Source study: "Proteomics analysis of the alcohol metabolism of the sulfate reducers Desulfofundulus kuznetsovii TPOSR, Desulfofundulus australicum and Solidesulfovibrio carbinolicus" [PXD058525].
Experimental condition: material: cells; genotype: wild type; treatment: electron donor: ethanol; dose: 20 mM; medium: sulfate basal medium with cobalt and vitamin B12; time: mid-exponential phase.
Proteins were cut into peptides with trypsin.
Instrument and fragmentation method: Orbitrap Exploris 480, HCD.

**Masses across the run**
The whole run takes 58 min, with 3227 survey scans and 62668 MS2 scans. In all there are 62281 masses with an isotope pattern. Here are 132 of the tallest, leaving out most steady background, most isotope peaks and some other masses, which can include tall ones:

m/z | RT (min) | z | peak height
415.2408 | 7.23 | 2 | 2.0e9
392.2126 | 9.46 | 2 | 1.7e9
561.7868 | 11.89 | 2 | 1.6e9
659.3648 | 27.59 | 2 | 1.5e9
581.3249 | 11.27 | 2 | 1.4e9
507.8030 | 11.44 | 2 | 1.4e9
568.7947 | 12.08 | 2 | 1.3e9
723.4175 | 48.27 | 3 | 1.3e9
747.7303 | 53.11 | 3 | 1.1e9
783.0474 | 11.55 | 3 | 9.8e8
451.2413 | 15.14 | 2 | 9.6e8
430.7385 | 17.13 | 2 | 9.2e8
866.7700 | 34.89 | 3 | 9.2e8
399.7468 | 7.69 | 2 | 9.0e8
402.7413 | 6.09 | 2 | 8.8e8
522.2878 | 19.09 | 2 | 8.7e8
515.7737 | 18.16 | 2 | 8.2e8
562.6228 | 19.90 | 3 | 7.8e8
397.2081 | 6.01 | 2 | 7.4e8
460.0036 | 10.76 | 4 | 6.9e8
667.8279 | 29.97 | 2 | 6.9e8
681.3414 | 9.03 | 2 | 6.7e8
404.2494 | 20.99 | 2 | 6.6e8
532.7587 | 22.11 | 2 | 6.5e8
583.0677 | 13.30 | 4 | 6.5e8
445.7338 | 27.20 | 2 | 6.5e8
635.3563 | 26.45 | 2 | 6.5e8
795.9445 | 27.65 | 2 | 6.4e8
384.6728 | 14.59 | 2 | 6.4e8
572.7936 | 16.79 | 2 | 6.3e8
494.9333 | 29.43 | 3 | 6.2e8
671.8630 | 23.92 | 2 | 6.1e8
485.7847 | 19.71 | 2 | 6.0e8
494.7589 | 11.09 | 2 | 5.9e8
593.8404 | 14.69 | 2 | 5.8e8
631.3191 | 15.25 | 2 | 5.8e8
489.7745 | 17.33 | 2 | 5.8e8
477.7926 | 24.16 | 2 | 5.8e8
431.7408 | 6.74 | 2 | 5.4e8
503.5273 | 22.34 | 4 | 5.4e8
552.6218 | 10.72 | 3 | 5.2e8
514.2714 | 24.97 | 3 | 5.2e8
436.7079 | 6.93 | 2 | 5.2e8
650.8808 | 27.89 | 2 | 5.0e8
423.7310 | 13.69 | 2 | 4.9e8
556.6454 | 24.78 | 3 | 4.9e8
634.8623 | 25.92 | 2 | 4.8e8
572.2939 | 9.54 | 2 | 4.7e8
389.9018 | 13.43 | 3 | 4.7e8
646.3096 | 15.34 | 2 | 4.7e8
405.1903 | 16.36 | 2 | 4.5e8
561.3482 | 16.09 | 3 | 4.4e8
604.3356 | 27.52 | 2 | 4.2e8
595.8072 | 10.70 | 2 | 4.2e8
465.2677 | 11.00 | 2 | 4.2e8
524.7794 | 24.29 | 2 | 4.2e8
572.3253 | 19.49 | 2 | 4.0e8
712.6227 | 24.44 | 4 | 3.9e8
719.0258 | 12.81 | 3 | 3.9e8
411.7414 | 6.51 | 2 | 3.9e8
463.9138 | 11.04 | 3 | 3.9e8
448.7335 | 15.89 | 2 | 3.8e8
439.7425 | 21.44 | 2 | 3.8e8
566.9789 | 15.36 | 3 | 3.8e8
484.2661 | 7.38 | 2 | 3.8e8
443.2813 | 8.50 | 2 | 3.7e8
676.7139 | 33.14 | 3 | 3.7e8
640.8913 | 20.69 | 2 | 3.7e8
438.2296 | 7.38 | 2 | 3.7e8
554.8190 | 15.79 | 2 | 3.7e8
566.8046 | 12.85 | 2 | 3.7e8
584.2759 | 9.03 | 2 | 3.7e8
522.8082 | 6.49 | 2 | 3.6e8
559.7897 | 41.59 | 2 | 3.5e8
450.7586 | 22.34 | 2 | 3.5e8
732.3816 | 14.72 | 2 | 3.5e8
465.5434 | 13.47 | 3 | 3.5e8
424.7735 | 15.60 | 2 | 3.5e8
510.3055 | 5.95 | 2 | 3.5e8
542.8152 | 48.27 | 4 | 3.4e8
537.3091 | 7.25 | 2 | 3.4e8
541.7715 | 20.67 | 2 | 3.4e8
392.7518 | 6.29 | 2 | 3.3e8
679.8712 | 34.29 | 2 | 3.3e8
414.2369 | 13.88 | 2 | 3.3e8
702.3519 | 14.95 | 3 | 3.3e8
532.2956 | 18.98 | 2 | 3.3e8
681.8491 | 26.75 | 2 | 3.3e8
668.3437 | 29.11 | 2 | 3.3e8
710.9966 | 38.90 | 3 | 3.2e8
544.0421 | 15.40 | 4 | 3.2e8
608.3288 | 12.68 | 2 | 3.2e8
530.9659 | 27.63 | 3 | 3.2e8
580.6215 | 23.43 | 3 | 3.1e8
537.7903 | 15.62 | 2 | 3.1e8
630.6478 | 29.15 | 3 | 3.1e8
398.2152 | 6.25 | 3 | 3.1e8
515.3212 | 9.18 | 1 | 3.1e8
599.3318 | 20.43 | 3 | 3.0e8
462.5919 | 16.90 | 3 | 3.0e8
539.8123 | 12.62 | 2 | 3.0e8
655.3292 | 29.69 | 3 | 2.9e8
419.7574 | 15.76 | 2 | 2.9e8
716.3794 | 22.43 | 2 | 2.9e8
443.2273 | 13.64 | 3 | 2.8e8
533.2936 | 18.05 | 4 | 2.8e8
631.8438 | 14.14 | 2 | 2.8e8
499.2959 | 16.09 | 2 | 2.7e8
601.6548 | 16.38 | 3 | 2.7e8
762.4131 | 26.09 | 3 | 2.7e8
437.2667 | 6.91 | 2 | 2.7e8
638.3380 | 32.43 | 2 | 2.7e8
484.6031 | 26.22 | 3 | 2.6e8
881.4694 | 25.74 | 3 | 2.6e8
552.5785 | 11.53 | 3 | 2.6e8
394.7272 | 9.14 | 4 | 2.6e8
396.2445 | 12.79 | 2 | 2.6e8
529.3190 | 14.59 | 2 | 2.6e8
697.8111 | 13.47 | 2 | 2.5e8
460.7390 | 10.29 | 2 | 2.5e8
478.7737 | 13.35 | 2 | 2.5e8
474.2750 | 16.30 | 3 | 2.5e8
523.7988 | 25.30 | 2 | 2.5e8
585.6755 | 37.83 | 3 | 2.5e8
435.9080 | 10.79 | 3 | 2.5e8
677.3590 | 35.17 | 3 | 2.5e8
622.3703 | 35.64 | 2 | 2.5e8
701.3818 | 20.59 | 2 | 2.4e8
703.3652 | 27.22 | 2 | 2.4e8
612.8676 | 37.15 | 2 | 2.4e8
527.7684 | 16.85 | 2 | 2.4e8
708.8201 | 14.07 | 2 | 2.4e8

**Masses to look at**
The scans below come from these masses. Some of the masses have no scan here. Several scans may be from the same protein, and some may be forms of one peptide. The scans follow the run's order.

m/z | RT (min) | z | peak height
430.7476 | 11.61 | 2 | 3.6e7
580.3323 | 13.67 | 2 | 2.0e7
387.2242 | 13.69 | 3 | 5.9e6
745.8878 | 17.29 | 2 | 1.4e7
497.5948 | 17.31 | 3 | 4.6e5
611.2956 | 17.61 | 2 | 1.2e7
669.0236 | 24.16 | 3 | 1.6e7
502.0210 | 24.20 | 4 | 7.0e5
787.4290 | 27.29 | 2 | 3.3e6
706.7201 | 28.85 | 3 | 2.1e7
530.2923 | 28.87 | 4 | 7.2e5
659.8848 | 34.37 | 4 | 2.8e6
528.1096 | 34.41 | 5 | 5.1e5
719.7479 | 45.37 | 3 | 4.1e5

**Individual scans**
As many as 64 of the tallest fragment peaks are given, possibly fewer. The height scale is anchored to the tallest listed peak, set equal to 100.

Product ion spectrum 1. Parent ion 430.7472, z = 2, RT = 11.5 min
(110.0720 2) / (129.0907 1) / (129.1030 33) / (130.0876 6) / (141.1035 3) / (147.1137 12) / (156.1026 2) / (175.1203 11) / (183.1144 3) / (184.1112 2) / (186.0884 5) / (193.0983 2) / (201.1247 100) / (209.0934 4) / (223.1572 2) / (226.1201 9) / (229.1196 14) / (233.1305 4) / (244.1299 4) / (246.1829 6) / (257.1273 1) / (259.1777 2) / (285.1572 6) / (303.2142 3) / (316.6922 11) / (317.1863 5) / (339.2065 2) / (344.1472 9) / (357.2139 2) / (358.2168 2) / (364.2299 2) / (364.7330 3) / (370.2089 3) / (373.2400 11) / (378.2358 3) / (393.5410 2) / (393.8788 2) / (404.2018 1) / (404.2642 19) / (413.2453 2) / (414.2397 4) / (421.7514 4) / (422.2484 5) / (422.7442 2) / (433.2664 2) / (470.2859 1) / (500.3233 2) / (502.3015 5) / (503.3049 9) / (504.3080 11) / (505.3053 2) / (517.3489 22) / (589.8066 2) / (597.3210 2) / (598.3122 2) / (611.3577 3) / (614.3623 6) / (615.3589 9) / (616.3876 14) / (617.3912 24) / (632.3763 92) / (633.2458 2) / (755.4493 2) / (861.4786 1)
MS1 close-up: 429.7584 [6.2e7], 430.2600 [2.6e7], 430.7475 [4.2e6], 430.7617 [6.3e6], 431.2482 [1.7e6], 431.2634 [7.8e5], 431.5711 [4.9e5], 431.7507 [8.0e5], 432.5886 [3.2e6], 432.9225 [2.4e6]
Potential peptides:
#1 DIDLTKR (confidence 98%)
Protein: 30S ribosomal protein S1 (C3Y92_12240, A0A4P6HRL5, Solidesulfovibrio carbinolicus)
Explained peaks: 175.1203 -> y1+ | 303.2142 -> y2+ | 404.2642 -> y3+ | 517.3489 -> y4+ | 259.1777 -> y4++ | 632.3763 -> y5+ | 316.6922 -> y5++ | 229.1196 -> b2+ | 344.1472 -> b3+ | 500.3233 -> y4-NH3+ | 614.3623 -> y5-H2O+ | 364.2299 -> y6-H2O++ | 201.1247 -> a2+

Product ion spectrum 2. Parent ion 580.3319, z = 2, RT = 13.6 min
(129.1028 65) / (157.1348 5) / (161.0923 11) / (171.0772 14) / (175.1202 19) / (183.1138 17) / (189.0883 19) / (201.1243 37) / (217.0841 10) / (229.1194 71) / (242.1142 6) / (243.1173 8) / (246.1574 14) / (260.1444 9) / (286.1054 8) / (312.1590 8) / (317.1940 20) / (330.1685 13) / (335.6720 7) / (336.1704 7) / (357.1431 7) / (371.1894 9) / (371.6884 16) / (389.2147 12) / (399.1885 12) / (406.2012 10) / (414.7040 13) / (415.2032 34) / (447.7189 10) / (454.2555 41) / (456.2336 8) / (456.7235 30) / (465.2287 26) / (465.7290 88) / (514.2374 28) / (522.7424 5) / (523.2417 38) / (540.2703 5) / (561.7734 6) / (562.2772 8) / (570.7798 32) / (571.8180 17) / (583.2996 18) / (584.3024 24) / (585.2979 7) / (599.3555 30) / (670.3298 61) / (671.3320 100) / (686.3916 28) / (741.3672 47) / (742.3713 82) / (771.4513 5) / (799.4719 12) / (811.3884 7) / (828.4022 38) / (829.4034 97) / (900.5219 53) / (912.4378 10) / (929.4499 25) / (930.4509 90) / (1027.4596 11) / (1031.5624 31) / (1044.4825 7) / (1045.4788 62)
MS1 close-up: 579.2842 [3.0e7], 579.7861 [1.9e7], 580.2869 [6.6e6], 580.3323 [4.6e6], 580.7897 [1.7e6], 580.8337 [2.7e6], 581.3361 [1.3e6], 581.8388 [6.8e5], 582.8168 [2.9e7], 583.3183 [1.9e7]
Potential peptides:
#1 KMTLSPIGGQK (confidence 90%)
Protein: 30S ribosomal protein S1 (C3Y92_12240, A0A4P6HRL5, Solidesulfovibrio carbinolicus)
Explained peaks: 389.2147 -> y4+ | 599.3555 -> y6+ | 686.3916 -> y7+ | 799.4719 -> y8+ | 900.5219 -> y9+ | 1031.5624 -> y10+ | 260.1444 -> b2+ | 771.4513 -> b7+ | 129.1028 -> y1-H2O+ | 243.1173 -> b2-NH3+ | 571.8180 -> parent-NH3++

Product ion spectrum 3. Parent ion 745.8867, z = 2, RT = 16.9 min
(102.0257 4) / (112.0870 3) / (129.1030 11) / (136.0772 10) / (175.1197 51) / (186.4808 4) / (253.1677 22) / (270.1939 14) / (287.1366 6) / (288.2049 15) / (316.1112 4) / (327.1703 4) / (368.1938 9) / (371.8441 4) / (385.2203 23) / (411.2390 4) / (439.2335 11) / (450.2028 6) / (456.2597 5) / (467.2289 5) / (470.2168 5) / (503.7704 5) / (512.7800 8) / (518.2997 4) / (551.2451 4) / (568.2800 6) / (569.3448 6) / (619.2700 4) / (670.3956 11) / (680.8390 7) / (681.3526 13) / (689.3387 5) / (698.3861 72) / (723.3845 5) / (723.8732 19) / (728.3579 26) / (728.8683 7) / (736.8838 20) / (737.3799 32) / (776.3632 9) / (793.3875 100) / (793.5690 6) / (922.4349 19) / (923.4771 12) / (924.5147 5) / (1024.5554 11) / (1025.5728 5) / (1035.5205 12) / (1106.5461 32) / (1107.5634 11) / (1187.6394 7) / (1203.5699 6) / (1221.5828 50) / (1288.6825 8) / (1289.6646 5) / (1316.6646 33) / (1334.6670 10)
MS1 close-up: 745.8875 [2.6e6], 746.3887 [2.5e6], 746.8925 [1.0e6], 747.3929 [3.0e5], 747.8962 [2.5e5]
Potential peptides:
#1 LRDALEPQTYER (confidence 99%)
Protein: 30S ribosomal protein S1 (C3Y92_12240, A0A4P6HRL5, Solidesulfovibrio carbinolicus)
Explained peaks: 175.1197 -> y1+ | 467.2289 -> y3+ | 568.2800 -> y4+ | 793.3875 -> y6+ | 922.4349 -> y7+ | 1035.5205 -> y8+ | 1106.5461 -> y9+ | 1221.5828 -> y10+ | 689.3387 -> y11++ | 270.1939 -> b2+ | 385.2203 -> b3+ | 456.2597 -> b4+ | 569.3448 -> b5+ | 698.3861 -> b6+ | 1024.5554 -> b9+ | 512.7800 -> b9++ | 1316.6646 -> b11+ | 287.1366 -> y2-NH3+ | 450.2028 -> y3-NH3+ | 551.2451 -> y4-NH3+ | 776.3632 -> y6-NH3+ | 1203.5699 -> y10-H2O+ | 680.8390 -> y11-NH3++ | 253.1677 -> b2-NH3+ | 368.1938 -> b3-NH3+ | 439.2335 -> b4-NH3+ | 681.3526 -> b6-NH3+ | 503.7704 -> b9-H2O++ | 670.3956 -> a6+ | 736.8838 -> parent-H2O++ | 737.3799 -> parent-NH3++ | 327.1703 -> int. PQT | 112.0870 -> immonium R-NH3 | 136.0772 -> immonium Y

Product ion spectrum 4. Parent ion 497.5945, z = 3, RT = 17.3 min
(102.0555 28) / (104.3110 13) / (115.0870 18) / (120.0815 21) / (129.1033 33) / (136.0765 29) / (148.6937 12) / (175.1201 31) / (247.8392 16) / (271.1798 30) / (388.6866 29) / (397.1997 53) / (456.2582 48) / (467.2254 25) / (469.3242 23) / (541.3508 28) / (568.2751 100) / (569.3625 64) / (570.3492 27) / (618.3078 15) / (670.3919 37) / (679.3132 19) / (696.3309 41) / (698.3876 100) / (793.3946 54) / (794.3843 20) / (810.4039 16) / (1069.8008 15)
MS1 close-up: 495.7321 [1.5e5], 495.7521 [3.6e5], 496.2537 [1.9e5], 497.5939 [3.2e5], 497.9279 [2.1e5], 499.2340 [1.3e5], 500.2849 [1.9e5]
The same neutral mass as scan 3, at another charge and at about the same time. Recurring here: that scan's b4+, b6+, y1+, y3+, y4+ and y6+.
Potential peptides:
#1 LRDALEPQTYER (confidence 99%)
Protein: 30S ribosomal protein S1 (C3Y92_12240, A0A4P6HRL5, Solidesulfovibrio carbinolicus)
Explained peaks: 175.1201 -> y1+ | 467.2254 -> y3+ | 568.2751 -> y4+ | 696.3309 -> y5+ | 793.3946 -> y6+ | 397.1997 -> y6++ | 456.2582 -> b4+ | 698.3876 -> b6+ | 679.3132 -> y5-NH3+ | 388.6866 -> y6-NH3++ | 670.3919 -> a6+ | 102.0555 -> immonium E | 136.0765 -> immonium Y

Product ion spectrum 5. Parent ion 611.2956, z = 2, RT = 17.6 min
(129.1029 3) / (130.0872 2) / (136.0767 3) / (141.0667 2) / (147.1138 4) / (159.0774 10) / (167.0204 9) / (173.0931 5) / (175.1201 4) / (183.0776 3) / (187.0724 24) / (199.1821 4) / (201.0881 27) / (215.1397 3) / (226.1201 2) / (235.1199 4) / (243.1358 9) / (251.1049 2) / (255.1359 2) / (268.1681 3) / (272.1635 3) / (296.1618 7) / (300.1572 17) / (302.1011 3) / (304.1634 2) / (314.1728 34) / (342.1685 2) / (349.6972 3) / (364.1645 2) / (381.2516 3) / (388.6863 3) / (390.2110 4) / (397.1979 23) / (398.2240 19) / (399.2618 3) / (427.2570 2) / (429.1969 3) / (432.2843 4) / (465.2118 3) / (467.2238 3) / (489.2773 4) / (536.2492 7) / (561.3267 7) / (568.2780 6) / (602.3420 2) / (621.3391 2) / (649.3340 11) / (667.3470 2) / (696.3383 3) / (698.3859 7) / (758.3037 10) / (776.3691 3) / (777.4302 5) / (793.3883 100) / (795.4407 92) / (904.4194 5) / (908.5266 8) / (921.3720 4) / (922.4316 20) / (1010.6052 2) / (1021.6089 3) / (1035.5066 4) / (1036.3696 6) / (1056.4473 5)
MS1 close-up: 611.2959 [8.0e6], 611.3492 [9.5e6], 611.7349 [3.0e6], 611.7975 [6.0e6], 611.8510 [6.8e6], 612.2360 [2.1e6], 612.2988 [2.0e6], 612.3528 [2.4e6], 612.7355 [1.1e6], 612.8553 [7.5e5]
Compared with scan 3, the neutral mass is about 269.18 Da lighter. Recurring here: scan 3's y1+, y3+, y4+, y6+ and y7+. Shifted by that mass: that scan's b4+ to 187.0724 (b2+ here), b5+ to 300.1572 (b3+ here), b6+ to 429.1969 (b4+ here).
Potential peptides:
#1 DALEPQTYER (confidence 99%)
Protein: 30S ribosomal protein S1 (C3Y92_12240, A0A4P6HRL5, Solidesulfovibrio carbinolicus)
Explained peaks: 175.1201 -> y1+ | 304.1634 -> y2+ | 467.2238 -> y3+ | 568.2780 -> y4+ | 696.3383 -> y5+ | 793.3883 -> y6+ | 397.1979 -> y6++ | 922.4316 -> y7+ | 187.0724 -> b2+ | 300.1572 -> b3+ | 429.1969 -> b4+ | 776.3691 -> y6-NH3+ | 388.6863 -> y6-NH3++ | 904.4194 -> y7-H2O+ | 159.0774 -> a2+ | 272.1635 -> a3+ | 215.1397 -> int. LE-CO | 226.1201 -> int. PQ | 243.1358 -> int. LE | 136.0767 -> immonium Y
Looks chimeric with: EALIPHETALK (2+, m/z 611.34): 147.1138 -> y1+ | 201.0881 -> b2+ | 314.1728 -> b3+ | 427.2570 -> b4+ | 432.2843 -> y4+ | 561.3267 -> y5+ | 698.3859 -> y6+ | 795.4407 -> y7+ | 908.5266 -> y8+ | 1021.6089 -> y9+

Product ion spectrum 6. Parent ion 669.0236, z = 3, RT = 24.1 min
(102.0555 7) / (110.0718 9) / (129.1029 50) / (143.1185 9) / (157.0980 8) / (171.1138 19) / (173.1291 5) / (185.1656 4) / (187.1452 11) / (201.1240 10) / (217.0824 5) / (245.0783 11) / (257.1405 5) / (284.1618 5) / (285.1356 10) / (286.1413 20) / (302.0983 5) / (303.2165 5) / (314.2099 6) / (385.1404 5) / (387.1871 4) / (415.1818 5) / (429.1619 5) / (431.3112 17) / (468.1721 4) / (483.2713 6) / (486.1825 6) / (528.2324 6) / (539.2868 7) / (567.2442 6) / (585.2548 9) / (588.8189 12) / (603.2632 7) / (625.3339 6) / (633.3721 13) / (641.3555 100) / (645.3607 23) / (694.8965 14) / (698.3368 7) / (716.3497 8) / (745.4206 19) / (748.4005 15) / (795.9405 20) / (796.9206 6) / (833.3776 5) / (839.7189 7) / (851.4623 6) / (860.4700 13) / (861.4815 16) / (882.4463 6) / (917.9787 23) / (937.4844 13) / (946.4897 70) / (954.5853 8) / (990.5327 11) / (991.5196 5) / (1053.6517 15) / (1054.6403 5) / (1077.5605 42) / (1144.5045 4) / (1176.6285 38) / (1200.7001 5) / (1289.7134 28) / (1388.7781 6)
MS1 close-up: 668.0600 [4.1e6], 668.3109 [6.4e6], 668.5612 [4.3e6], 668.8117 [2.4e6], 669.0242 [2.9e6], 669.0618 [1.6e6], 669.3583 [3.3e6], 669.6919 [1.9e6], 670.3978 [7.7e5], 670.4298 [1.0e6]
Potential peptides:
#1 IGDETTVIVSEIDSDKRK (confidence 99%)
Protein: 30S ribosomal protein S1 (C3Y92_12240, A0A4P6HRL5, Solidesulfovibrio carbinolicus)
Explained peaks: 303.2165 -> y2+ | 431.3112 -> y3+ | 633.3721 -> y5+ | 748.4005 -> y6+ | 861.4815 -> y7+ | 990.5327 -> y8+ | 1077.5605 -> y9+ | 539.2868 -> y9++ | 1176.6285 -> y10+ | 588.8189 -> y10++ | 1289.7134 -> y11+ | 645.3607 -> y11++ | 1388.7781 -> y12+ | 694.8965 -> y12++ | 745.4206 -> y13++ | 795.9405 -> y14++ | 860.4700 -> y15++ | 917.9787 -> y16++ | 946.4897 -> y17++ | 171.1138 -> b2+ | 286.1413 -> b3+ | 415.1818 -> b4+ | 716.3497 -> b7+ | 129.1029 -> y1-H2O+ | 851.4623 -> y15-H2O++ | 937.4844 -> y17-H2O++ | 698.3368 -> b7-H2O+ | 143.1185 -> a2+ | 387.1871 -> a4+ | 173.1291 -> int. TV-CO | 201.1240 -> int. TV | 217.0824 -> int. SE | 245.0783 -> int. DE | 302.0983 -> int. GDE | 314.2099 -> int. TVI | 102.0555 -> immonium E

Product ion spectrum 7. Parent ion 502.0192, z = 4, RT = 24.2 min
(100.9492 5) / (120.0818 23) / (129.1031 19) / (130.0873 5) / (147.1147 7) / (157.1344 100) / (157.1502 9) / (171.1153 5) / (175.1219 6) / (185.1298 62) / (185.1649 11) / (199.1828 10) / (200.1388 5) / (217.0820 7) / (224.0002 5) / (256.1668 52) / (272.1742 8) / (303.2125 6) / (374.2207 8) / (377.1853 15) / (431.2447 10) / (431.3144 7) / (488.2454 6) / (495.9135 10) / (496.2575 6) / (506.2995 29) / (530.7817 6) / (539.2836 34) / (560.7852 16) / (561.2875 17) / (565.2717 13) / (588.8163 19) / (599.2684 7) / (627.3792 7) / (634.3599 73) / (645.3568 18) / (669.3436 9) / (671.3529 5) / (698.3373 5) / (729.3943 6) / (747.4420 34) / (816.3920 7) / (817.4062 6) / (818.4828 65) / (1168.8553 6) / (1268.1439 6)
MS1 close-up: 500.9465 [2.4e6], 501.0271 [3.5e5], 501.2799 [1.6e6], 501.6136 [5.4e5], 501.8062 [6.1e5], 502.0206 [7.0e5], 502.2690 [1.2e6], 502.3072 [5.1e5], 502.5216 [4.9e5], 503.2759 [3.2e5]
The same neutral mass as scan 6, in a different charge state and at about the same time. The peaks in common include scan 6's b2+, y2+, y3+, y9++, y10++ and y11++.
Potential peptides:
#1 IGDETTVIVSEIDSDKRK (confidence 90%)
Protein: 30S ribosomal protein S1 (C3Y92_12240, A0A4P6HRL5, Solidesulfovibrio carbinolicus)
Explained peaks: 147.1147 -> y1+ | 303.2125 -> y2+ | 431.3144 -> y3+ | 431.2447 -> y7++ | 539.2836 -> y9++ | 588.8163 -> y10++ | 645.3568 -> y11++ | 171.1153 -> b2+ | 129.1031 -> y1-H2O+ | 130.0873 -> y1-NH3+ | 599.2684 -> b6-H2O+ | 698.3373 -> b7-H2O+
Looks chimeric with: ALALGAPYVK (2+, m/z 501.81): 185.1298 -> b2+ | 256.1668 -> b3+ | 506.2995 -> y4+ | 634.3599 -> y6+ | 747.4420 -> y7+ | 818.4828 -> y8+

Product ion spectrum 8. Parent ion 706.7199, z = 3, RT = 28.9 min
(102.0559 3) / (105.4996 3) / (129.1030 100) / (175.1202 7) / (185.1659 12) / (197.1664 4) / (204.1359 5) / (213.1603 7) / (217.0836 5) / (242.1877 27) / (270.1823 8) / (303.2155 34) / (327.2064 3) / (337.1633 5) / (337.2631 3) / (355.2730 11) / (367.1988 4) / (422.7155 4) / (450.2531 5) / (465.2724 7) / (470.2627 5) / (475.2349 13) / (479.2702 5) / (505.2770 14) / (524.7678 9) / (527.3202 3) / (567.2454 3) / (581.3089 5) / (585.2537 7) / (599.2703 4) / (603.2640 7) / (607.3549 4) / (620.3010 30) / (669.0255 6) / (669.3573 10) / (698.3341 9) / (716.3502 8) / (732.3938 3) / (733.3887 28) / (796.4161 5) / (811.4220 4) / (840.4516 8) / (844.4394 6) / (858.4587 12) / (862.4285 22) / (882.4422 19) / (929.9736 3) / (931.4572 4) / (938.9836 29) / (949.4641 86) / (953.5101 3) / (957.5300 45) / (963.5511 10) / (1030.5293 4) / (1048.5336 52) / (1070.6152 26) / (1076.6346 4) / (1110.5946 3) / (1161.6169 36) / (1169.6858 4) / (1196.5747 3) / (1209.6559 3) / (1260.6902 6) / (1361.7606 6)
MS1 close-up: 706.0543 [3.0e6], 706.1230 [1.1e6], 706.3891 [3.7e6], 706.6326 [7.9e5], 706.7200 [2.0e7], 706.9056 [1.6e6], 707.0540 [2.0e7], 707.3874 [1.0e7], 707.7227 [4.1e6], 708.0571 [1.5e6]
Potential peptides:
#1 LKIGDETTVIVSEIDSDKR (confidence 99%)
Protein: 30S ribosomal protein S1 (C3Y92_12240, A0A4P6HRL5, Solidesulfovibrio carbinolicus)
Explained peaks: 175.1202 -> y1+ | 303.2155 -> y2+ | 505.2770 -> y4+ | 620.3010 -> y5+ | 733.3887 -> y6+ | 367.1988 -> y6++ | 862.4285 -> y7+ | 949.4641 -> y8+ | 475.2349 -> y8++ | 1048.5336 -> y9+ | 524.7678 -> y9++ | 1161.6169 -> y10+ | 581.3089 -> y10++ | 1260.6902 -> y11+ | 796.4161 -> y14++ | 882.4422 -> y16++ | 938.9836 -> y17++ | 669.0255 -> y18+++ | 242.1877 -> b2+ | 355.2730 -> b3+ | 527.3202 -> b5+ | 858.4587 -> b8+ | 957.5300 -> b9+ | 479.2702 -> b9++ | 1070.6152 -> b10+ | 1169.6858 -> b11+ | 422.7155 -> y7-H2O++ | 931.4572 -> y8-H2O+ | 1030.5293 -> y9-H2O+ | 929.9736 -> y17-H2O++ | 337.2631 -> b3-H2O+ | 840.4516 -> b8-H2O+ | 470.2627 -> b9-H2O++ | 185.1659 -> int. VI-CO | 213.1603 -> int. VI | 217.0836 -> int. SE | 102.0559 -> immonium E | 669.3573 -> y18+++ isotope

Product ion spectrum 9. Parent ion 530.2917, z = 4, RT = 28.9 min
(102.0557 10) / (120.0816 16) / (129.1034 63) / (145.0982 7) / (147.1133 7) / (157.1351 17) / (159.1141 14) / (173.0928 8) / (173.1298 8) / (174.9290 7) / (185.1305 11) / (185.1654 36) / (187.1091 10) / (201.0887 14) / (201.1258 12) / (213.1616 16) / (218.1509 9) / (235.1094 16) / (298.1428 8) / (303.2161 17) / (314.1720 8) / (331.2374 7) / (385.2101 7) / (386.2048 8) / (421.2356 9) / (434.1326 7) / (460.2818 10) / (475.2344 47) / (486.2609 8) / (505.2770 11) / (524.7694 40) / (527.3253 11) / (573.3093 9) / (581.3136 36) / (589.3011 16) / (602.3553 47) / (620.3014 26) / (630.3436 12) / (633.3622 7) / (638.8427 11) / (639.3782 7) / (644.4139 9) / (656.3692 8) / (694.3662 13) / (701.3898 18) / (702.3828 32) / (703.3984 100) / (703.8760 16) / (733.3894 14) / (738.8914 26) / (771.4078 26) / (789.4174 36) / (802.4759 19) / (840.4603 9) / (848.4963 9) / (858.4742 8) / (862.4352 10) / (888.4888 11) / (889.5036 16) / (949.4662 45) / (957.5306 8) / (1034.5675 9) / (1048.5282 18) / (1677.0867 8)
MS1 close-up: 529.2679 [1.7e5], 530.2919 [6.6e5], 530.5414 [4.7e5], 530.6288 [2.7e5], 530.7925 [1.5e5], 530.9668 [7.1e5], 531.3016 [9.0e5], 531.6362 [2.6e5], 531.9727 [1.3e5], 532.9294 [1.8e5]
The same neutral mass as scan 8, at another charge and at about the same time. Recurring here: scan 8's y5+, y6+, y7+, y8+, y8++, y9+, y9++ and y10++.
Potential peptides:
#1 LKIGDETTVIVSEIDSDKR (confidence 99%)
Protein: 30S ribosomal protein S1 (C3Y92_12240, A0A4P6HRL5, Solidesulfovibrio carbinolicus)
Explained peaks: 303.2161 -> y2+ | 505.2770 -> y4+ | 620.3014 -> y5+ | 733.3894 -> y6+ | 862.4352 -> y7+ | 949.4662 -> y8+ | 475.2344 -> y8++ | 1048.5282 -> y9+ | 524.7694 -> y9++ | 581.3136 -> y10++ | 527.3253 -> b5+ | 656.3692 -> b6+ | 858.4742 -> b8+ | 957.5306 -> b9+ | 840.4603 -> b8-H2O+ | 102.0557 -> immonium E
Looks chimeric with: DFKPTLSVTAAELAK (3+, m/z 530.97): 147.1133 -> y1+ | 218.1509 -> y2+ | 331.2374 -> y3+ | 460.2818 -> y4+ | 589.3011 -> b5+ | 602.3553 -> y6+ | 702.3828 -> b6+ | 789.4174 -> b7+ | 802.4759 -> y8+ | 888.4888 -> b8+ | 889.5036 -> y9+

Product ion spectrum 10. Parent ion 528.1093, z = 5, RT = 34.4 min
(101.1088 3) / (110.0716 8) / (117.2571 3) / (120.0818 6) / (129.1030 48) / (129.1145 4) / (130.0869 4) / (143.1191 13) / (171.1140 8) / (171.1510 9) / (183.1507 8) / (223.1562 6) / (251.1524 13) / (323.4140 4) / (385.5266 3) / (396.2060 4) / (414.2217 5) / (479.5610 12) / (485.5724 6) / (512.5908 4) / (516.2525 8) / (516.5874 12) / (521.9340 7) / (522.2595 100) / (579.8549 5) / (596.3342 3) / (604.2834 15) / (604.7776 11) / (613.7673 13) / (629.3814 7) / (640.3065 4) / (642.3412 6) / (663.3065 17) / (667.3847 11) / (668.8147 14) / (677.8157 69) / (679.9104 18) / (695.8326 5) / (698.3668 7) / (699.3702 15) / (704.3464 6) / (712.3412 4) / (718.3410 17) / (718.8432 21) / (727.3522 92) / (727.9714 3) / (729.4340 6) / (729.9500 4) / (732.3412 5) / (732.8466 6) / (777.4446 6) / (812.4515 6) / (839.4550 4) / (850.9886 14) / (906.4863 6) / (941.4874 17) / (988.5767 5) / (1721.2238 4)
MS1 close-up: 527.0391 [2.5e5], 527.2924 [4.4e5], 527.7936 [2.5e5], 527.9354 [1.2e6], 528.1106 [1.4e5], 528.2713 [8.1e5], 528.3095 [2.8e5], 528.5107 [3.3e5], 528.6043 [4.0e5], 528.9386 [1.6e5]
Potential peptides:
#1 VAKPGDVVAVGDAVTVAVKDIDLTKR (confidence 90%)
Protein: 30S ribosomal protein S1 (C3Y92_12240, A0A4P6HRL5, Solidesulfovibrio carbinolicus)
Explained peaks: 988.5767 -> y8+ | 579.8549 -> y10++ | 629.3814 -> y11++ | 679.9104 -> y12++ | 729.4340 -> y13++ | 850.9886 -> y16++ | 171.1140 -> b2+ | 667.3847 -> b7+ | 143.1191 -> a2+ | 101.1088 -> immonium K | 129.1145 -> immonium R

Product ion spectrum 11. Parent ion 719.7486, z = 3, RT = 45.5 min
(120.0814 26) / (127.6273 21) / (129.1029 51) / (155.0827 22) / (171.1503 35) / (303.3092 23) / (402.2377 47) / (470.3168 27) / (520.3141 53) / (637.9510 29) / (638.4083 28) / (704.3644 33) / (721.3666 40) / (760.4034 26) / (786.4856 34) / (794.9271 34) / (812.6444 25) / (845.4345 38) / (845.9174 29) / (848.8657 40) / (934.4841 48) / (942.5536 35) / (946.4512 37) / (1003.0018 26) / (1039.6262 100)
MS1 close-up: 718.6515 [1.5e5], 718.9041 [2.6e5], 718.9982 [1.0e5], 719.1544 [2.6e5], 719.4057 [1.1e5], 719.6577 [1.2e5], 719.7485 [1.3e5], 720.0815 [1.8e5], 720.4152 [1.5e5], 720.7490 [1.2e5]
Potential peptides:
#1 QQFGIFVNLAPGVTGLLPASK (confidence 90%)
Protein: 30S ribosomal protein S1 (C3Y92_12240, A0A4P6HRL5, Solidesulfovibrio carbinolicus)
Explained peaks: 402.2377 -> y4+ | 786.4856 -> y8+ | 942.5536 -> y10+ | 1039.6262 -> y11+ | 520.3141 -> y11++ | 721.3666 -> b6+ | 934.4841 -> b8+ | 129.1029 -> y1-H2O+ | 155.0827 -> int. PG | 120.0814 -> immonium F

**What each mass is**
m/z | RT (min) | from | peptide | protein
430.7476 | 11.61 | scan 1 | DIDLTKR | 30S ribosomal protein S1 (A0A4P6HRL5)
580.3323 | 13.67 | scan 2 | KMTLSPIGGQK | 30S ribosomal protein S1 (A0A4P6HRL5)
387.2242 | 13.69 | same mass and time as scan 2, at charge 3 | KMTLSPIGGQK | 30S ribosomal protein S1 (A0A4P6HRL5)
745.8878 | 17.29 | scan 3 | LRDALEPQTYER | 30S ribosomal protein S1 (A0A4P6HRL5)
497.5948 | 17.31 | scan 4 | LRDALEPQTYER | 30S ribosomal protein S1 (A0A4P6HRL5)
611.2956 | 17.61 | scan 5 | DALEPQTYER | 30S ribosomal protein S1 (A0A4P6HRL5)
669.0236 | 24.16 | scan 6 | IGDETTVIVSEIDSDKRK | 30S ribosomal protein S1 (A0A4P6HRL5)
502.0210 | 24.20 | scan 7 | IGDETTVIVSEIDSDKRK | 30S ribosomal protein S1 (A0A4P6HRL5)
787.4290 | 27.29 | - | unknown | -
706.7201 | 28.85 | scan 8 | LKIGDETTVIVSEIDSDKR | 30S ribosomal protein S1 (A0A4P6HRL5)
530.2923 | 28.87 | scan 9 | LKIGDETTVIVSEIDSDKR | 30S ribosomal protein S1 (A0A4P6HRL5)
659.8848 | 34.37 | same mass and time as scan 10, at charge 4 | VAKPGDVVAVGDAVTVAVKDIDLTKR | 30S ribosomal protein S1 (A0A4P6HRL5)
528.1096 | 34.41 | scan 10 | VAKPGDVVAVGDAVTVAVKDIDLTKR | 30S ribosomal protein S1 (A0A4P6HRL5)
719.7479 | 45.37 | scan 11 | QQFGIFVNLAPGVTGLLPASK | 30S ribosomal protein S1 (A0A4P6HRL5)

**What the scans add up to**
- Scans 1, 2, 3, 4, 5, 6, 7, 8, 9, 10 and 11: 8 peptides of 30S ribosomal protein S1 (C3Y92_12240, A0A4P6HRL5, Solidesulfovibrio carbinolicus). These scans cover residues 330-355 and 390-452 of its 492 residues.